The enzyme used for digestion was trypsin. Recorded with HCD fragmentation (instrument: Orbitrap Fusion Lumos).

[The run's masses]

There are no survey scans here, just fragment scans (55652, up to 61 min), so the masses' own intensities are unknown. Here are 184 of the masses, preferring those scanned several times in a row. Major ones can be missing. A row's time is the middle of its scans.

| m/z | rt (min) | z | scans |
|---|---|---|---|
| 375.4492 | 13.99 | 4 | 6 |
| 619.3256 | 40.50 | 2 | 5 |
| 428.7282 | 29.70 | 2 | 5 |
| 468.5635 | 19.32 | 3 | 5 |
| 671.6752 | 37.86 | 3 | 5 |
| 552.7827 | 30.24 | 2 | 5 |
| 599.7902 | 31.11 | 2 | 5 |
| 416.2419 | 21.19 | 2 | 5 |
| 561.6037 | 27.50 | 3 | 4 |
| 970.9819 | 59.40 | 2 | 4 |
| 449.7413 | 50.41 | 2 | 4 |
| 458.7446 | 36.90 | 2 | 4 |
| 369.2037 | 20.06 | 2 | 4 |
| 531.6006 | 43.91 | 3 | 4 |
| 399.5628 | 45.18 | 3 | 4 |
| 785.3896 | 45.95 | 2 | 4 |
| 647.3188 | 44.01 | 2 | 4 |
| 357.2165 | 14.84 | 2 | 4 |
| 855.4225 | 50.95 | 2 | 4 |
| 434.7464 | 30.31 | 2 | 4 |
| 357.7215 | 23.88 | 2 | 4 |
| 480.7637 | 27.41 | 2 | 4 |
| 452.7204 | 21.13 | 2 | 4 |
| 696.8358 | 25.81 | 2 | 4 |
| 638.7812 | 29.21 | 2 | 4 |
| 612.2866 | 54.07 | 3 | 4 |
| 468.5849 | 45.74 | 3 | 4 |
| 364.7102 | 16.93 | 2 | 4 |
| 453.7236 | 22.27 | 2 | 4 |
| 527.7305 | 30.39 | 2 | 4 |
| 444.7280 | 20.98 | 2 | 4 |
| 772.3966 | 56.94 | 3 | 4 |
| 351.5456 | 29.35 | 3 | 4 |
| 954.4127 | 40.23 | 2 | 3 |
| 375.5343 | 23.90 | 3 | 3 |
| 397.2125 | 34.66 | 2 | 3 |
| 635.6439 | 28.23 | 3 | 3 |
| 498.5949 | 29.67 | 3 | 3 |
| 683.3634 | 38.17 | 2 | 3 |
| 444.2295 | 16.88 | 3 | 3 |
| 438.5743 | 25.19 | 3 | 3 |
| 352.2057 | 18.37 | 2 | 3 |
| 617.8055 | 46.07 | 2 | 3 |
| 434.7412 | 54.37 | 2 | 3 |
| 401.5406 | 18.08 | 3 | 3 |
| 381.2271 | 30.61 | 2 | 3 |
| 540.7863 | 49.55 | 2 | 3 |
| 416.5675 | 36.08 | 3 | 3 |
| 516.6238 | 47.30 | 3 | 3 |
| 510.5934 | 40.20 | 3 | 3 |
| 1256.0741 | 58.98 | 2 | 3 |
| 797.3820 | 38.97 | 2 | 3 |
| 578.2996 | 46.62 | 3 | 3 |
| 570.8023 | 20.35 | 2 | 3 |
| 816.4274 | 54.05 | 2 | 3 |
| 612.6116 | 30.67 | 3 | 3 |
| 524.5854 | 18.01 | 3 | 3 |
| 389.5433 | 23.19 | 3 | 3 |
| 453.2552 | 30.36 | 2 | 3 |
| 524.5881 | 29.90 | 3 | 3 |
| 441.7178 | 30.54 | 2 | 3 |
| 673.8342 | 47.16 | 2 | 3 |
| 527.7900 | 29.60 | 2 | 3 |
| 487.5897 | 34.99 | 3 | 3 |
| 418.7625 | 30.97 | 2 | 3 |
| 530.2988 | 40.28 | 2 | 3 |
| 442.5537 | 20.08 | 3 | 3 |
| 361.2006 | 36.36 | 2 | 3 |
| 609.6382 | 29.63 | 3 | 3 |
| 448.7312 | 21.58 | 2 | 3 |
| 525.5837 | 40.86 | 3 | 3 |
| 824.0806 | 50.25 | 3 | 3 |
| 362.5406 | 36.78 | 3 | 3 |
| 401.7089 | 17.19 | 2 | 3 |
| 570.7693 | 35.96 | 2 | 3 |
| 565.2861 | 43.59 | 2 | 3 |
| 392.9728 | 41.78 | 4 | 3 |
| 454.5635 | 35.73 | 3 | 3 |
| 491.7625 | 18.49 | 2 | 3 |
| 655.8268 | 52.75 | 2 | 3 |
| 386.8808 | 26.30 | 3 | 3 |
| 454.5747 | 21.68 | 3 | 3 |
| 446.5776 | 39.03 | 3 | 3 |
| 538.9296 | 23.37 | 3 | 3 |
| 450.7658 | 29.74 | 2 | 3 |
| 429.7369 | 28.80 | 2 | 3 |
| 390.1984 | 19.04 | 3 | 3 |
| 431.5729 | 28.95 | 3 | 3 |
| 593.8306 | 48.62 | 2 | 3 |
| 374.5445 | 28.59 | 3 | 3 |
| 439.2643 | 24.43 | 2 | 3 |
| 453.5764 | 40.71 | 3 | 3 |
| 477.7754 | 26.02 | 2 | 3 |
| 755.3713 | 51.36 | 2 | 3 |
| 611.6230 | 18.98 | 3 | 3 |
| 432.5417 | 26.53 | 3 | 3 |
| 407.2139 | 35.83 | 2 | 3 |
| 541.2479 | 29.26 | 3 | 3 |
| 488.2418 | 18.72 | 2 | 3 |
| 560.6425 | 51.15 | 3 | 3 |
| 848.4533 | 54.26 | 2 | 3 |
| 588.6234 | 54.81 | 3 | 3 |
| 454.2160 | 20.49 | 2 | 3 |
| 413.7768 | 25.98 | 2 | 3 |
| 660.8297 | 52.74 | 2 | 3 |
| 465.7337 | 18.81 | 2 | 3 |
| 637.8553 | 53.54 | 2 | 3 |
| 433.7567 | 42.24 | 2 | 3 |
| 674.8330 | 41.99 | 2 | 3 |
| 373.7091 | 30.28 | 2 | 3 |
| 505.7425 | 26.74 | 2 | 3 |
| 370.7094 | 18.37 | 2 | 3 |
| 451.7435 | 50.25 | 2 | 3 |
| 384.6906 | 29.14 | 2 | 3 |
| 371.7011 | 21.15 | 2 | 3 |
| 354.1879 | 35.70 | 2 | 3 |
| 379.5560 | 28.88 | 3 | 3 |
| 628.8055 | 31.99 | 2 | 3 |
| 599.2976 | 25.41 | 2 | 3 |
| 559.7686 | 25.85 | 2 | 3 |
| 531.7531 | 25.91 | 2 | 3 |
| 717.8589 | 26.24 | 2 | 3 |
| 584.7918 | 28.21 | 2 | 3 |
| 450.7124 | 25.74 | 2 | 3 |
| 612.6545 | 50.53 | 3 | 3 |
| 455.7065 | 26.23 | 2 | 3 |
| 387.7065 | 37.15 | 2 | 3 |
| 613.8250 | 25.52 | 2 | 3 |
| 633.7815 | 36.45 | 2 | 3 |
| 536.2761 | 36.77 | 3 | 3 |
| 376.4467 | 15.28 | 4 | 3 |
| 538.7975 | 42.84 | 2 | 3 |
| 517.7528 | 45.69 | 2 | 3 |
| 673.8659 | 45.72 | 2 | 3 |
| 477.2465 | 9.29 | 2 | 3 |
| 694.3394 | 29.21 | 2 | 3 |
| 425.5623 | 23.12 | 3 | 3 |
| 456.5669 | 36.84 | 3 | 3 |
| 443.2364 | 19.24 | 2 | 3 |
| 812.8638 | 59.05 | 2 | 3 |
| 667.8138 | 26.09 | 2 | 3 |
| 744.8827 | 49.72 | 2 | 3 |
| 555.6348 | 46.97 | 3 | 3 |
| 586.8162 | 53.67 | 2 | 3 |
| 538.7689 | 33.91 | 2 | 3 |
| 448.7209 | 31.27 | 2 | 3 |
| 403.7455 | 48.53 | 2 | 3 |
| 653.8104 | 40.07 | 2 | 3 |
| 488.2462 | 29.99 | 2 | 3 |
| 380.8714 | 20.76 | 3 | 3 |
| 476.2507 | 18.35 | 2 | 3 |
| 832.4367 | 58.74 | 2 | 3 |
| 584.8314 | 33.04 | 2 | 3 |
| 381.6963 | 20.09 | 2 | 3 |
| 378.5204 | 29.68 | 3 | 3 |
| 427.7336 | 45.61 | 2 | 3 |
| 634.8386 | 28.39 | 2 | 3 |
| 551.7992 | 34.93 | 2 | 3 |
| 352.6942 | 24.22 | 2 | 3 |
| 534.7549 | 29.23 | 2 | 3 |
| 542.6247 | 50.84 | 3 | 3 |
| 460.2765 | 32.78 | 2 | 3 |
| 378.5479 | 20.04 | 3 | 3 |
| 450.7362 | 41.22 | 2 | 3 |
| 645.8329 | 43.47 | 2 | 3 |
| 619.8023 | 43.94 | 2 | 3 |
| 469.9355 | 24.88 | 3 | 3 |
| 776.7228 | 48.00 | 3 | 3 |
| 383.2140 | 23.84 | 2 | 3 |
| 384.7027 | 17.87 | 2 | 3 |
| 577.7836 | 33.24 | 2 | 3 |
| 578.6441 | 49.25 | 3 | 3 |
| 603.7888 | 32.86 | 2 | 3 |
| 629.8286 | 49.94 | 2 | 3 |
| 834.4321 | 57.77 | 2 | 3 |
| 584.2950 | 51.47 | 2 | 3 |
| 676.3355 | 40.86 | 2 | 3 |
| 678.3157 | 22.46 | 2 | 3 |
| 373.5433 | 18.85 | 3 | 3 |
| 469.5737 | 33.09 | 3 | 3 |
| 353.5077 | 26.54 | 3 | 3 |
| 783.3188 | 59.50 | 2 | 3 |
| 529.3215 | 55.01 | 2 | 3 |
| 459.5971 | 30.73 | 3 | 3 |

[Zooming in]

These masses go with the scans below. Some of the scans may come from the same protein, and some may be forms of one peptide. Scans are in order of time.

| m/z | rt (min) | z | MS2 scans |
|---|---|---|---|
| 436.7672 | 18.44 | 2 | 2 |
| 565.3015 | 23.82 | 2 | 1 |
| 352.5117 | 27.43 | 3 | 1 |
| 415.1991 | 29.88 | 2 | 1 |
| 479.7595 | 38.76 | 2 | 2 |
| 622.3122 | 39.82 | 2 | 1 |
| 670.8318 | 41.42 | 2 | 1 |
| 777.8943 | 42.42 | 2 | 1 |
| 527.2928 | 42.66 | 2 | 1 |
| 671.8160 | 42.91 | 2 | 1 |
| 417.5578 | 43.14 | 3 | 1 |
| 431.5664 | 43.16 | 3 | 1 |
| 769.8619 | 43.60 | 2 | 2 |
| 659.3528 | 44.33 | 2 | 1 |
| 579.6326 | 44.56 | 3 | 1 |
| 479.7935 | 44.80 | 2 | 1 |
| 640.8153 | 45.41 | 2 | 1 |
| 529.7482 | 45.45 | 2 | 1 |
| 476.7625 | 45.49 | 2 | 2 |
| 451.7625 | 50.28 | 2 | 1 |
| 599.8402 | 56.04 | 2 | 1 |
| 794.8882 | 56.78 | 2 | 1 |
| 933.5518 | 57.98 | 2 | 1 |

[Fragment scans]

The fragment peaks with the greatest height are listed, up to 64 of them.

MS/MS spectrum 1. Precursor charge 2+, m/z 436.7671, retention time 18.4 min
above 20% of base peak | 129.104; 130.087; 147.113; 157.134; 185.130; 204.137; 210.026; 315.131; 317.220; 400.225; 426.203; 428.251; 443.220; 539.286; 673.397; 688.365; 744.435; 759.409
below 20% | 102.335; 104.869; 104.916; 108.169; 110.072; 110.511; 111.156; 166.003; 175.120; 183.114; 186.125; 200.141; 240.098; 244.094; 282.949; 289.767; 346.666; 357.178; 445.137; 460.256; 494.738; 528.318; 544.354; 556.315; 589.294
Interpreted peaks:
ion	m/z
y(7)+	744.44
y(1)-H2O+	129.10
y(2)+	204.14
y(1)+	147.11
parent-NH3++	428.25
b(4)-NH3+	426.20
AEN internal	315.13
y(3)+	317.22
y(6)+	673.40
y(1)-NH3+	130.09
b(5)-NH3+	539.29
y(2)-H2O+	186.13
a(5)+	528.32
y(5)+	544.35
b(5)+	556.32
ENI internal	357.18
b(2)+	200.14
EN internal	244.09
b(2)-NH3+	183.11
Plausible peptides:
1. KAENILGK: firm, 99%

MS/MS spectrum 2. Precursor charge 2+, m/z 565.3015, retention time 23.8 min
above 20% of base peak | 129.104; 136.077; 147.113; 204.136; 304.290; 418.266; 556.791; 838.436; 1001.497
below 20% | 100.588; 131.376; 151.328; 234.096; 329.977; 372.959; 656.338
Interpreted peaks:
ion	m/z
y(1)-H2O+	129.10
y(8)+	1001.50
y(7)+	838.44
parent-NH3++	556.79
Imm-Y	136.08
y(4)+	418.27
y(2)+	204.14
y(1)+	147.11
Plausible peptides:
1. KYYQETLGK: good, 95%

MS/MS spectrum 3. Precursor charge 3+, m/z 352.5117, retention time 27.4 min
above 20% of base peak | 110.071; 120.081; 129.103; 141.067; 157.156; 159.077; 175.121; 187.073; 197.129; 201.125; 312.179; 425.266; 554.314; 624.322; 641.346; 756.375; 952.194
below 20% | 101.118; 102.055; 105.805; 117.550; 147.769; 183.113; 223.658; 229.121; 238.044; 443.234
Interpreted peaks:
ion	m/z
y(1)+	175.12
y(6)+	756.38
y(5)+	641.35
y(2)+	312.18
y(3)+	425.27
a(2)+	159.08
Imm-H	110.07
y(5)-NH3+	624.32
ID-CO internal	201.13
b(2)+	187.07
y(4)+	554.31
ID internal	229.12
Imm-E	102.06
Plausible peptides:
1. GEIDSEIHR: firm, 99%

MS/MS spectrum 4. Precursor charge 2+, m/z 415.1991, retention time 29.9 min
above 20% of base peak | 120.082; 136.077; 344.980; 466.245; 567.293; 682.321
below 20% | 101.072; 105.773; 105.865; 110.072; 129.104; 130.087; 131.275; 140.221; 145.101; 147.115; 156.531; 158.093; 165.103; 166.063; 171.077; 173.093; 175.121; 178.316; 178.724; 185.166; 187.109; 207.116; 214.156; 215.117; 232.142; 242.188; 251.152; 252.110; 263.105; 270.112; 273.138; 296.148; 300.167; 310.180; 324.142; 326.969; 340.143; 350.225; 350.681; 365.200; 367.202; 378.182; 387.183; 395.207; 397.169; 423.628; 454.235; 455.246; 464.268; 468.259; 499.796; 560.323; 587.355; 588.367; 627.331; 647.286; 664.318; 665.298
Interpreted peaks:
ion	m/z
Imm-F	120.08
Imm-Y	136.08
y(6)+	682.32
y(5)+	567.29
y(4)+	466.25
y(3)+	395.21
y(1)+	175.12
y(2)+	232.14
y(3)-NH3+	378.18
y(1)-NH3+	158.09
b(2)+	263.11
y(6)-NH3+	665.30
TA internal	173.09
y(2)-NH3+	215.12
Plausible peptides:
1. FDTAYGR: firm, 99%
Further peaks fit a co-eluting peptide: VIHNYYSGYK (3+, m/z 415.21): y(1)+ 147.12, y(2)+ 310.18, b(3)+ 350.23, y(3)+ 367.20, y(4)+ 454.24, b(4)+ 464.27, b(5)+ 627.33

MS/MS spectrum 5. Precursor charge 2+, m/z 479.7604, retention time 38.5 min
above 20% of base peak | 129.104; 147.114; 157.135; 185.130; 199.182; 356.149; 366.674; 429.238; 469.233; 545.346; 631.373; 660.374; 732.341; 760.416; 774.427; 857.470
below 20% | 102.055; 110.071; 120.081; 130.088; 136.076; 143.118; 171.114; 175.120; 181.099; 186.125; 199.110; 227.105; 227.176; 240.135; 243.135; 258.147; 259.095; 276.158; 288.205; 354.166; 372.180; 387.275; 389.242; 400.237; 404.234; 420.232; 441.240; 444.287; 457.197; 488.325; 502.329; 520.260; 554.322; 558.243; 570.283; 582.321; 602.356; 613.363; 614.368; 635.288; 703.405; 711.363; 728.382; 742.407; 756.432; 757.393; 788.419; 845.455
Interpreted peaks:
ion	m/z
y(7)++	429.24
y(6)+	760.42
y(1)-H2O+	129.10
y(1)+	147.11
y(5)+	631.37
PQ[Deamidated]EI internal	469.23
PQ[Deamidated]E internal	356.15
y(7)+	857.47
y(2)-H2O+	258.15
y(2)+	276.16
a(2)+	171.11
y(3)+	389.24
b(2)+	199.11
y(1)-NH3+	130.09
y(4)+	502.33
Q[Deamidated]EI internal	372.18
y(7)-H2O++	420.23
b(4)+	457.20
y(6)-H2O+	742.41
b(5)+	570.28
PQ[Deamidated]EII internal	582.32
PQ[Deamidated]EIIE internal	711.36
b(2)-H2O+	181.10
Q[Deamidated]EI-H2O internal	354.17
y(5)-H2O+	613.36
Imm-E	102.06
Plausible peptides:
1. TPQ[Deamidated]EIIEK: firm, 99%

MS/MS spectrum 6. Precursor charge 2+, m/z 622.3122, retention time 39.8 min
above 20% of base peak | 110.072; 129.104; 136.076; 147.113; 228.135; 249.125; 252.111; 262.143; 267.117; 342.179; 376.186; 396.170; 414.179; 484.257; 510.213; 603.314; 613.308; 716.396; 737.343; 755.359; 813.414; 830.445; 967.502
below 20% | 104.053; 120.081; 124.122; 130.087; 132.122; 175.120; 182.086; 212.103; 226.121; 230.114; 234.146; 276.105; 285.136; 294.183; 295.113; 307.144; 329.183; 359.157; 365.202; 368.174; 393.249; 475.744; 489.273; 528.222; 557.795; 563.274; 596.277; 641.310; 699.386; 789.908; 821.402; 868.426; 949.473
Interpreted peaks:
ion	m/z
y(7)+	830.45
y(8)++	484.26
Imm-H	110.07
y(1)-H2O+	129.10
b(3)-H2O+	396.17
y(5)+	603.31
b(3)+	414.18
parent-H2O++	613.31
y(2)+	262.14
y(1)+	147.11
b(4)-H2O+	510.21
b(6)-H2O+	737.34
y(3)+	376.19
y(6)+	716.40
y(8)+	967.50
a(2)+	249.13
y(7)-NH3+	813.41
HN internal	252.11
NI internal	228.14
NIN internal	342.18
b(6)+	755.36
y(1)-NH3+	130.09
y(4)+	489.27
y(8)-NH3++	475.74
y(9)++	557.80
Imm-F	120.08
FH internal	285.14
b(5)+	641.31
b(4)+	528.22
b(7)+	868.43
y(3)-NH3+	359.16
y(6)-NH3+	699.39
Plausible peptides:
1. EFHNINLNDK: firm, 99%

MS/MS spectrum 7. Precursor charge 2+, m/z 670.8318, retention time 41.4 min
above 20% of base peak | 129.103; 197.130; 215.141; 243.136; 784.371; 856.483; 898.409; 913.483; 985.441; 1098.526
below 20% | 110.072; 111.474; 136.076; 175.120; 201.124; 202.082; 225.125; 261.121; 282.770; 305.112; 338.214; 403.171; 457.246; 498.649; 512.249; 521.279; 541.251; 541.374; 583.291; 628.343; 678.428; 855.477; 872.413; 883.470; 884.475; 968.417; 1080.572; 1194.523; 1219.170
Interpreted peaks:
ion	m/z
y(9)+	985.44
a(2)+	215.14
y(8)+	898.41
b(2)+	243.14
y(10)+	1098.53
y(7)+	784.37
y(9)-NH3+	968.42
y(5)+	583.29
y(4)+	512.25
y(1)+	175.12
LS internal	201.12
b(2)-H2O+	225.13
y(10)-NH3++	541.25
SN internal	202.08
Imm-Y	136.08
b(3)-H2O+	338.21
Plausible peptides:
1. ELLSNNSASSYR: firm, 99%

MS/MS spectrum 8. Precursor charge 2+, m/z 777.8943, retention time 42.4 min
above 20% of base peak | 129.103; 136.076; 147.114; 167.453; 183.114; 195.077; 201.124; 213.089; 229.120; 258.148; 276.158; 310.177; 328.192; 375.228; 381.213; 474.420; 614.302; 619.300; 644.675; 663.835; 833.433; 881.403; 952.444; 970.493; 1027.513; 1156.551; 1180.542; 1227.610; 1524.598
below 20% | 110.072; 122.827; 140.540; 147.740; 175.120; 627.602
Interpreted peaks:
ion	m/z
b(2)+	229.12
a(2)+	201.12
y(9)+	1027.51
y(12)++	663.84
y(1)-H2O+	129.10
y(10)+	1156.55
y(11)++	614.30
y(8)+	970.49
y(1)+	147.11
y(2)-H2O+	258.15
y(3)+	375.23
y(2)+	276.16
y(7)+	833.43
b(4)-H2O+	381.21
b(3)-H2O+	310.18
b(3)+	328.19
y(5)+	619.30
Imm-H	110.07
Plausible peptides:
1. EVVAEGHTIEDVEK: firm, 99%

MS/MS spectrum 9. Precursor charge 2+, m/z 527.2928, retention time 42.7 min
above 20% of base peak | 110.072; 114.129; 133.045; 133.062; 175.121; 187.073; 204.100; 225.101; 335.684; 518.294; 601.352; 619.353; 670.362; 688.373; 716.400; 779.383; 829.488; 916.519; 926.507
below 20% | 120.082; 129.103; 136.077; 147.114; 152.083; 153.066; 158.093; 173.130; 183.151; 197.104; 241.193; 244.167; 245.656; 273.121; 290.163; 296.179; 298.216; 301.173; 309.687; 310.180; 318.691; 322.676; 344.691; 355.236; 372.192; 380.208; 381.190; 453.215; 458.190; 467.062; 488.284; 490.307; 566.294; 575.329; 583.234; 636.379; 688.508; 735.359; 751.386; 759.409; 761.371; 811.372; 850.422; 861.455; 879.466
Interpreted peaks:
ion	m/z
y(8)+	916.52
y(7)+	829.49
b(2)+	225.10
Imm-H	110.07
y(1)+	175.12
y(6)+	716.40
b(4)+	453.22
y(4)+	488.28
a(2)+	197.10
y(3)-NH3+	372.19
b(8)-H2O+	861.46
b(8)+	879.47
y(1)-NH3+	158.09
b(5)+	566.29
y(2)-NH3+	273.12
Plausible peptides:
1. HSIDIVVDR: firm, 99%

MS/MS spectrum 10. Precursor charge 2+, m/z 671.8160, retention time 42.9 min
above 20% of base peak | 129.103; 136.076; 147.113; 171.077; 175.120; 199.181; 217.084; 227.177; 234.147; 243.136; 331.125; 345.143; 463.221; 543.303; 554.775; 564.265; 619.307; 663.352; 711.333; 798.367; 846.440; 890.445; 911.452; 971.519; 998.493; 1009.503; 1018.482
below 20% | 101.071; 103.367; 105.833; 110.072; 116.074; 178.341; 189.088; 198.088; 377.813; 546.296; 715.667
Interpreted peaks:
ion	m/z
y(7)+	798.37
y(8)+	911.45
y(9)+	998.49
y(5)+	564.27
y(1)-H2O+	129.10
y(2)+	234.15
b(2)+	217.08
y(6)+	711.33
y(1)+	147.11
y(4)+	463.22
b(3)+	345.14
DQS internal	331.13
y(10)-H2O++	554.78
a(2)+	189.09
Imm-Q	101.07
Plausible peptides:
1. TDQSLSFTNDSK: firm, 99%

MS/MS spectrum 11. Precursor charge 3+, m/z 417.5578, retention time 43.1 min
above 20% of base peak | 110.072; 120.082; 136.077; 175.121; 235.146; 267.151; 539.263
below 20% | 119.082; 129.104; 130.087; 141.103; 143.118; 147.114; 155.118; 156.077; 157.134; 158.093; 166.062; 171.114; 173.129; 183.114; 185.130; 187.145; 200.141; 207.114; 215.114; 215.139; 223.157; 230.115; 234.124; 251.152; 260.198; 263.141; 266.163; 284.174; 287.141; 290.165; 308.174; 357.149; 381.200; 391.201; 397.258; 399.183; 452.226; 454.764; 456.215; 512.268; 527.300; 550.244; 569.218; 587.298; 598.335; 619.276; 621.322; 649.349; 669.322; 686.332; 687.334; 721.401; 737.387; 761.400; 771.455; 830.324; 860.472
Interpreted peaks:
ion	m/z
Imm-Y	136.08
Imm-H	110.07
y(2)-NH3+	267.15
y(1)-H2O+	129.10
a(2)+	200.14
y(7)+	761.40
y(2)+	284.17
y(6)+	598.34
y(1)+	147.11
y(5)+	527.30
y(1)-NH3+	130.09
y(2)-H2O+	266.16
b(3)+	391.20
y(9)++	512.27
y(7)++	381.20
y(8)+	860.47
Plausible peptides:
1. NLYVYAGSVHK: firm, 99%

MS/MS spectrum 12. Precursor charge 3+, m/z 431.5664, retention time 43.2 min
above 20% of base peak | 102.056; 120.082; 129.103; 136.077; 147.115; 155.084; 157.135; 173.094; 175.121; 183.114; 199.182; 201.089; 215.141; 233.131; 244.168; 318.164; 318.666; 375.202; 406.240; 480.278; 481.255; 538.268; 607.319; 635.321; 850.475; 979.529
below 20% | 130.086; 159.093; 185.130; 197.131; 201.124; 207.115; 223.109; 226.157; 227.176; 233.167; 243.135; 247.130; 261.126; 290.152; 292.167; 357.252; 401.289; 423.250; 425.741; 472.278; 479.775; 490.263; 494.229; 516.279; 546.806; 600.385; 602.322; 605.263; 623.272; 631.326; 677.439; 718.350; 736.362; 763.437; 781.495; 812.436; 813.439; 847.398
Interpreted peaks:
ion	m/z
Imm-Y	136.08
a(2)+	173.09
y(1)-H2O+	129.10
y(7)+	850.48
y(2)+	244.17
b(2)+	201.09
y(1)+	147.12
y(8)-H2O++	481.26
Imm-E	102.06
y(6)+	763.44
SYKD internal	494.23
y(1)-NH3+	130.09
y(3)+	357.25
y(9)++	546.81
y(4)+	472.28
y(10)-H2O++	602.32
y(2)-H2O+	226.16
y(8)++	490.26
y(7)++	425.74
Plausible peptides:
1. AEIESYKDLPK: firm, 99%

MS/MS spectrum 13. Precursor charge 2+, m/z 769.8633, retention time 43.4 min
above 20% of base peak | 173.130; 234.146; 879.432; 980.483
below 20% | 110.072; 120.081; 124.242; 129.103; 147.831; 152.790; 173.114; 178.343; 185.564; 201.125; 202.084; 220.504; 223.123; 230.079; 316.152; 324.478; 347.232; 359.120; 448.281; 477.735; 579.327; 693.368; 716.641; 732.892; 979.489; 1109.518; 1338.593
Interpreted peaks:
ion	m/z
a(2)+	173.13
y(9)+	980.48
y(8)+	879.43
y(2)+	234.15
y(12)+	1338.59
b(2)+	201.13
y(1)-H2O+	129.10
y(4)+	448.28
b(3)+	316.15
y(10)+	1109.52
y(5)+	579.33
y(6)+	693.37
y(3)+	347.23
DNE internal	359.12
DN internal	230.08
DN-CO internal	202.08
Plausible peptides:
1. SIDNETGQ[Deamidated]NMTISK: good, 85%
2. SIDNETGQN[Deamidated]MTISK: speculative, 10%
The peaks do not settle the modification site.

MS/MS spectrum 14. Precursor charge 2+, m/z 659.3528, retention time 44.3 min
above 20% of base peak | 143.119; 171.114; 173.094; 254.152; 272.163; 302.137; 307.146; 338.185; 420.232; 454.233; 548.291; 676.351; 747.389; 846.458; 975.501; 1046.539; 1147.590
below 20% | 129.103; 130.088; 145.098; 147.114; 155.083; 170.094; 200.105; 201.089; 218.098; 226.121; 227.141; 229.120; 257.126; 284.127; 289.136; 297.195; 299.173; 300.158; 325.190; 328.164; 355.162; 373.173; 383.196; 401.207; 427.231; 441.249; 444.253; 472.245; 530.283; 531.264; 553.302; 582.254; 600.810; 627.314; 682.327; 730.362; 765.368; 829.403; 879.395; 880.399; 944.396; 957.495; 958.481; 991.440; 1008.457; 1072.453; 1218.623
Interpreted peaks:
ion	m/z
y(6)+	747.39
y(7)+	846.46
y(8)+	975.50
y(2)+	307.15
b(2)+	171.11
y(9)+	1046.54
y(10)+	1147.59
y(5)+	676.35
AT internal	173.09
a(2)+	143.12
b(3)-H2O+	254.15
y(3)+	420.23
y(4)+	548.29
TAE internal	302.14
b(5)-H2O+	454.23
b(3)+	272.16
AT-CO internal	145.10
b(4)-H2O+	325.19
b(5)+	472.25
AQQ internal	328.16
y(4)-NH3+	531.26
y(1)+	147.11
VAQQ internal	427.23
AEV internal	300.16
ATAE internal	373.17
y(8)-H2O+	957.50
y(11)+	1218.62
AE internal	201.09
TAEV internal	401.21
TAE-H2O internal	284.13
AT-H2O internal	155.08
y(1)-H2O+	129.10
y(4)-H2O+	530.28
VAQ internal	299.17
AQQI internal	441.25
AQ internal	200.11
y(2)-H2O+	289.14
y(11)-H2O++	600.81
y(1)-NH3+	130.09
a(5)+	444.25
y(6)-NH3+	730.36
QQ internal	257.13
EV internal	229.12
y(8)-NH3+	958.48
b(6)-H2O+	553.30
Plausible peptides:
1. VATAEVAQQIC[Carbamidomethyl]K: firm, 99%

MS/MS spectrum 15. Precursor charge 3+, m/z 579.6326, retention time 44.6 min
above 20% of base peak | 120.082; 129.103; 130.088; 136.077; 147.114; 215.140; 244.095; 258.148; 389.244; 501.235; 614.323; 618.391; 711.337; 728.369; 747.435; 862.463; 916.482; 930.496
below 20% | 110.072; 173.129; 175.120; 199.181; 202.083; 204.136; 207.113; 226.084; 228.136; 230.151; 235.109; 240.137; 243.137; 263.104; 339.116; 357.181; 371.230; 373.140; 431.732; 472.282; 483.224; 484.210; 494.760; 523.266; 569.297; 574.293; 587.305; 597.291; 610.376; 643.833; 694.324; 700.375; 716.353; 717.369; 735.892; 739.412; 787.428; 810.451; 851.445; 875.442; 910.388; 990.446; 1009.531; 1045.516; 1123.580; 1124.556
Interpreted peaks:
ion	m/z
y(1)-H2O+	129.10
Imm-F	120.08
y(7)+	862.46
b(4)+	501.24
y(1)+	147.11
b(6)-NH3+	711.34
b(5)+	614.32
y(1)-NH3+	130.09
y(3)+	389.24
y(5)+	618.39
b(6)+	728.37
EL-CO internal	215.14
EN internal	244.10
b(2)+	258.15
y(6)+	747.44
a(6)+	700.38
b(2)-H2O+	240.14
EL internal	243.14
y(8)+	1009.53
b(4)-NH3+	484.21
a(2)+	230.15
NEL internal	357.18
EN-H2O internal	226.08
FD internal	263.10
y(9)+	1123.58
LN internal	228.14
ETKL internal	472.28
FD-CO internal	235.11
y(7)++	431.73
b(7)+	875.44
b(4)-H2O+	483.22
y(3)-H2O+	371.23
ENE internal	373.14
b(5)-NH3+	597.29
Plausible peptides:
1. KENELNFDETKLEK: firm, 99%

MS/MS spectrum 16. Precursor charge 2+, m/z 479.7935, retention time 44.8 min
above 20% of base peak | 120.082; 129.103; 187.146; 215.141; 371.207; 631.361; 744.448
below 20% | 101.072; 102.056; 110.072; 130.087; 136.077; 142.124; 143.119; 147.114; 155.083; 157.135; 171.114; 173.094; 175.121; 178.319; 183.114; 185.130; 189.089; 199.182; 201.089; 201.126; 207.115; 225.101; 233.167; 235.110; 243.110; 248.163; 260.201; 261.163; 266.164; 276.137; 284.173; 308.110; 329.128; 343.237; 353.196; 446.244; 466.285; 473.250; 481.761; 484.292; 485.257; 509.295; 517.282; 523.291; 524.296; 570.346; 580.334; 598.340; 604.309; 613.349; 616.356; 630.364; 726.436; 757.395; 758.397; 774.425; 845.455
Interpreted peaks:
ion	m/z
a(2)+	187.15
y(6)+	744.45
y(5)+	631.36
b(2)+	215.14
y(1)-H2O+	129.10
y(3)+	371.21
Imm-F	120.08
y(2)+	284.17
y(4)+	484.29
SH internal	225.10
y(1)+	147.11
Imm-H	110.07
y(6)-H2O+	726.44
IF internal	261.16
y(2)-H2O+	266.16
IF-CO internal	233.17
y(5)-H2O+	613.35
IS internal	201.13
y(3)-H2O+	353.20
y(1)-NH3+	130.09
FISH internal	485.26
IS-H2O internal	183.11
y(4)-H2O+	466.29
Plausible peptides:
1. TIIFISHK: firm, 99%

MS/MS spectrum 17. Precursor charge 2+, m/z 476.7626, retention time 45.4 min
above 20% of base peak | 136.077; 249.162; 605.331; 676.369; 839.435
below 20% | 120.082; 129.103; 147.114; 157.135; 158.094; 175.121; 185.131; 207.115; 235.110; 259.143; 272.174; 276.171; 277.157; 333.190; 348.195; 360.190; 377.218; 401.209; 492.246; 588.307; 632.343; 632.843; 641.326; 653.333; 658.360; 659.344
Interpreted peaks:
ion	m/z
y(6)+	676.37
a(2)+	249.16
Imm-Y	136.08
y(7)+	839.44
y(5)+	605.33
y(3)+	377.22
b(2)+	277.16
y(4)+	492.25
y(1)+	175.12
b(3)+	348.20
YA-CO internal	207.12
YA internal	235.11
b(6)-H2O+	659.34
y(6)-H2O+	658.36
AL-CO internal	157.14
y(3)-NH3+	360.19
y(2)+	276.17
ALDT internal	401.21
y(1)-NH3+	158.09
AL internal	185.13
y(5)-NH3+	588.31
Plausible peptides:
1. LYALDTTR: firm, 99%

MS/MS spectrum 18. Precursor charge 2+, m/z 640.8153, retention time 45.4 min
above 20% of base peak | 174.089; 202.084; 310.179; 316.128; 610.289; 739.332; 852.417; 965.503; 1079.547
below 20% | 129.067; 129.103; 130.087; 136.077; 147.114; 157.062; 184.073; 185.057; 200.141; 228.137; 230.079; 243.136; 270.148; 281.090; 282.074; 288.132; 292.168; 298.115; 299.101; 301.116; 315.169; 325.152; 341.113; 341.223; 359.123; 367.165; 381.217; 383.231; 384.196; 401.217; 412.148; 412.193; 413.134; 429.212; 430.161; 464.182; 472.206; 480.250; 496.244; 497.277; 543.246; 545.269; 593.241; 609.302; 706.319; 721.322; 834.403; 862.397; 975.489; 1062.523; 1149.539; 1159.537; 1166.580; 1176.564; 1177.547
Interpreted peaks:
ion	m/z
y(7)+	852.42
y(6)+	739.33
b(2)+	202.08
y(8)+	965.50
y(5)+	610.29
b(3)+	316.13
y(2)+	310.18
y(9)+	1079.55
a(2)+	174.09
y(3)+	381.22
b(4)+	429.21
y(6)-H2O+	721.32
b(3)-NH3+	299.10
y(1)+	147.11
y(4)+	496.24
NL-CO internal	200.14
NDA internal	301.12
b(3)-H2O+	298.12
y(1)-H2O+	129.10
ENDA internal	430.16
b(2)-NH3+	185.06
NL internal	228.14
END-H2O internal	341.11
y(9)-NH3+	1062.52
SNL internal	315.17
b(2)-H2O+	184.07
LEND internal	472.21
Imm-Y	136.08
END internal	359.12
y(1)-NH3+	130.09
LE internal	243.14
a(4)+	401.22
y(2)-H2O+	292.17
NLL internal	341.22
a(3)+	288.13
NDAY internal	464.18
y(7)-H2O+	834.40
y(10)+	1166.58
ND internal	230.08
Plausible peptides:
1. NSNLLENDAYK: firm, 99%

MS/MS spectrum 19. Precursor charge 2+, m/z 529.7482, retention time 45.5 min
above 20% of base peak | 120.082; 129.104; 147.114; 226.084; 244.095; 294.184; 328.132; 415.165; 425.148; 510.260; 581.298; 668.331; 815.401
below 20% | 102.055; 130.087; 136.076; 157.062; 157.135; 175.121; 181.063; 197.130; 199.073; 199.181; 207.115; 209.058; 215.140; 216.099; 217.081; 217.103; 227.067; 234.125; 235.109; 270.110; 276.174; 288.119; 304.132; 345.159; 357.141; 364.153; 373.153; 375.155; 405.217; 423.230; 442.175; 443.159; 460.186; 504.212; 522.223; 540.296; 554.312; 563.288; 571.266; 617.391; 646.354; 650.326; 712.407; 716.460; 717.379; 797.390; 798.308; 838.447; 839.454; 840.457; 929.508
Interpreted peaks:
ion	m/z
y(6)+	668.33
Imm-F	120.08
y(5)+	581.30
y(2)+	294.18
y(7)+	815.40
y(4)+	510.26
b(2)-H2O+	226.08
y(1)+	147.11
b(2)+	244.10
y(1)-H2O+	129.10
y(3)-H2O+	405.22
y(1)-NH3+	130.09
b(3)-H2O+	373.15
y(3)+	423.23
FS-CO internal	207.12
y(6)-H2O+	650.33
y(2)-H2O+	276.17
y(5)-H2O+	563.29
FS internal	235.11
ASE-H2O internal	270.11
SASE internal	375.16
a(2)+	216.10
b(2)-NH3+	227.07
ASE internal	288.12
b(4)-H2O+	460.19
a(1)+	102.06
SEF internal	364.15
y(7)-H2O+	797.39
Plausible peptides:
1. ENFSASEFK: firm, 99%

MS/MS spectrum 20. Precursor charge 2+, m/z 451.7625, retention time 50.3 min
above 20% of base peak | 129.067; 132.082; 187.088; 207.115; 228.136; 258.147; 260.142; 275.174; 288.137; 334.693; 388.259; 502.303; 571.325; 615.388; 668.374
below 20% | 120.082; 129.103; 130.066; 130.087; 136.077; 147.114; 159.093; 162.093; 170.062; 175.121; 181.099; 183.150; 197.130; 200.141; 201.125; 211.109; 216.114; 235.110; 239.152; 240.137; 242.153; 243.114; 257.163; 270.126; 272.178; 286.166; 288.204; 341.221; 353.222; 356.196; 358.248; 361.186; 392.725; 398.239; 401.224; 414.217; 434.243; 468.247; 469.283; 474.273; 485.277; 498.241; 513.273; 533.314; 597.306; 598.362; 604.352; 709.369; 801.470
Interpreted peaks:
ion	m/z
a(2)+	260.14
y(5)+	615.39
IN internal	228.14
b(2)+	288.14
y(4)+	502.30
y(2)-NH3+	258.15
y(2)+	275.17
y(3)+	388.26
INI internal	341.22
y(2)-H2O+	257.16
Imm-W	159.09
y(1)-H2O+	129.10
IN-CO internal	200.14
y(6)-NH3++	392.73
y(1)+	147.11
y(6)+	801.47
IQ internal	242.15
y(4)-NH3+	485.28
y(1)-NH3+	130.09
y(5)-NH3+	598.36
WIN internal	414.22
NIQ internal	356.20
b(4)-NH3+	498.24
INIQ internal	469.28
b(2)-H2O+	270.13
b(3)+	401.22
Plausible peptides:
1. TWINIQK: firm, 99%

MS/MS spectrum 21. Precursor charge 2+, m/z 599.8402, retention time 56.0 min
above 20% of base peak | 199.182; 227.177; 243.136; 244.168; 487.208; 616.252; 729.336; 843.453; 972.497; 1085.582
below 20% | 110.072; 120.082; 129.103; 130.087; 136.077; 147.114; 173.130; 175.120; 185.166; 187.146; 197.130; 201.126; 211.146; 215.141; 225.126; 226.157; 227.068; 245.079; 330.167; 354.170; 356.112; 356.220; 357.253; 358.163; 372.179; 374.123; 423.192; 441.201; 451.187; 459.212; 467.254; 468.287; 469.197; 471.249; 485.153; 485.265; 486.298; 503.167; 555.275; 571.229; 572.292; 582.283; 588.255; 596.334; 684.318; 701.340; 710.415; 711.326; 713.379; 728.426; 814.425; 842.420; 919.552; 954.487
Interpreted peaks:
ion	m/z
a(2)+	199.18
y(2)+	244.17
y(8)+	972.50
LEDE internal	487.21
b(2)+	227.18
y(9)+	1085.58
y(7)+	843.45
LE internal	243.14
EDE internal	374.12
LED internal	358.16
y(3)+	357.25
LE-CO internal	215.14
ED internal	245.08
y(4)+	486.30
y(1)+	147.11
y(2)-H2O+	226.16
y(8)-H2O+	954.49
y(6)+	728.43
EIE internal	372.18
y(1)-H2O+	129.10
b(3)+	356.22
EDE-H2O internal	356.11
b(7)+	842.42
b(5)-H2O+	582.28
EIEI internal	485.27
EIE-H2O internal	354.17
y(4)-H2O+	468.29
y(1)-NH3+	130.09
b(4)+	471.25
ED-H2O internal	227.07
b(6)+	713.38
IP internal	211.15
LE-H2O internal	225.13
a(7)+	814.43
y(6)-H2O+	710.42
Plausible peptides:
1. ILEDEIEIPK: firm, 99%

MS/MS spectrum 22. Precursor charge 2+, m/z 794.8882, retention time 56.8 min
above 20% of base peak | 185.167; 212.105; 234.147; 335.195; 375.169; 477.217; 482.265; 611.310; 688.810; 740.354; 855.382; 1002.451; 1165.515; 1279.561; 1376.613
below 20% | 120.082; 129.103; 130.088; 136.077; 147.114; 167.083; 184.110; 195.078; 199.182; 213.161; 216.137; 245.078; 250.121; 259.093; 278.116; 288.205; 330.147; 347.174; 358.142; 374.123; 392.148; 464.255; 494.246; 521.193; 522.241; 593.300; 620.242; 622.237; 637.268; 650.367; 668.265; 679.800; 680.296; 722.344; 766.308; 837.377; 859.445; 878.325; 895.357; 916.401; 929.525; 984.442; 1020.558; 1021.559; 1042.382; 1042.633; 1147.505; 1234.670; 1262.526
Interpreted peaks:
ion	m/z
PN internal	212.11
y(8)+	1002.45
y(9)+	1165.52
y(7)+	855.38
a(2)+	185.17
y(10)+	1279.56
PNY internal	375.17
y(11)++	688.81
y(6)+	740.35
y(11)+	1376.61
y(4)+	482.27
y(3)+	335.20
y(2)+	234.15
y(5)+	611.31
PN-CO internal	184.11
PNYFD internal	637.27
Imm-F	120.08
b(2)+	213.16
y(11)-NH3++	680.30
DEE internal	374.12
y(6)-H2O+	722.34
y(1)+	147.11
Imm-Y	136.08
NY-CO internal	250.12
FDEE internal	521.19
y(1)-H2O+	129.10
y(7)-H2O+	837.38
y(10)-NH3+	1262.53
NY internal	278.12
PNYF internal	522.24
y(8)-H2O+	984.44
DE internal	245.08
y(5)-H2O+	593.30
y(9)-H2O+	1147.51
y(2)-H2O+	216.14
y(1)-NH3+	130.09
PNYFDE internal	766.31
FDE internal	392.15
y(4)-H2O+	464.26
y(11)-H2O++	679.80
EE internal	259.09
Plausible peptides:
1. VIPNYFDEEFTSK: firm, 99%

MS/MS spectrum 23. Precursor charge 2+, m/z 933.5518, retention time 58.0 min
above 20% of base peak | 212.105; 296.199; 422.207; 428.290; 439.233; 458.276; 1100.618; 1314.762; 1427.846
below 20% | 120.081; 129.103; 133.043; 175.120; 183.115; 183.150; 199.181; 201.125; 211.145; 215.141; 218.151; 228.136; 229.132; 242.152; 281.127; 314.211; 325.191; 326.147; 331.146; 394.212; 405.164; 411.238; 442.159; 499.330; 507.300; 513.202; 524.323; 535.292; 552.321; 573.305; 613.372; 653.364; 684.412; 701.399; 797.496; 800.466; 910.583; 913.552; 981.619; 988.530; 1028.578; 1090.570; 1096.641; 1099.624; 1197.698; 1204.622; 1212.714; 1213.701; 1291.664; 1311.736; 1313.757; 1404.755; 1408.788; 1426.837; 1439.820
Interpreted peaks:
ion	m/z
b(3)-H2O+	296.20
y(4)+	428.29
y(8)+	797.50
y(7)+	684.41
b(2)+	201.13
y(13)+	1311.74
y(6)+	613.37
y(5)+	499.33
b(3)+	314.21
b(2)-H2O+	183.12
y(11)+	1096.64
y(12)+	1197.70
y(2)+	218.15
y(10)+	981.62
y(1)-H2O+	129.10
y(9)+	910.58
Plausible peptides:
1. VTIIQNTDAILANAPLAK: firm, 99%

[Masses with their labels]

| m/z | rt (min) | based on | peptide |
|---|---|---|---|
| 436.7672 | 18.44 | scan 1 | KAENILGK |
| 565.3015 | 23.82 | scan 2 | KYYQETLGK |
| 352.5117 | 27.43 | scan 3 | GEIDSEIHR |
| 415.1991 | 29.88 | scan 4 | FDTAYGR |
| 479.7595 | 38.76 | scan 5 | TPQ[Deamidated]EIIEK |
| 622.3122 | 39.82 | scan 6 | EFHNINLNDK |
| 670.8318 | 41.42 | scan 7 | ELLSNNSASSYR |
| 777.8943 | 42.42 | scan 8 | EVVAEGHTIEDVEK |
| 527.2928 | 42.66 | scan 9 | HSIDIVVDR |
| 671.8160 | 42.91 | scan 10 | TDQSLSFTNDSK |
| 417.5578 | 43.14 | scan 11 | NLYVYAGSVHK |
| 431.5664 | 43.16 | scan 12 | AEIESYKDLPK |
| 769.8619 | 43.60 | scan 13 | SIDNETGQ[Deamidated]NMTISK (site uncertain) |
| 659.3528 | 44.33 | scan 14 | VATAEVAQQIC[Carbamidomethyl]K |
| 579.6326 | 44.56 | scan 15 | KENELNFDETKLEK |
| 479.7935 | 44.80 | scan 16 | TIIFISHK |
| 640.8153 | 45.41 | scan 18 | NSNLLENDAYK |
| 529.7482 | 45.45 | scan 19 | ENFSASEFK |
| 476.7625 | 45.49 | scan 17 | LYALDTTR |
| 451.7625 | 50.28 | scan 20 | TWINIQK |
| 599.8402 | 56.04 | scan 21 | ILEDEIEIPK |
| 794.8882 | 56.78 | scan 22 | VIPNYFDEEFTSK |
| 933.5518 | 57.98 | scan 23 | VTIIQNTDAILANAPLAK |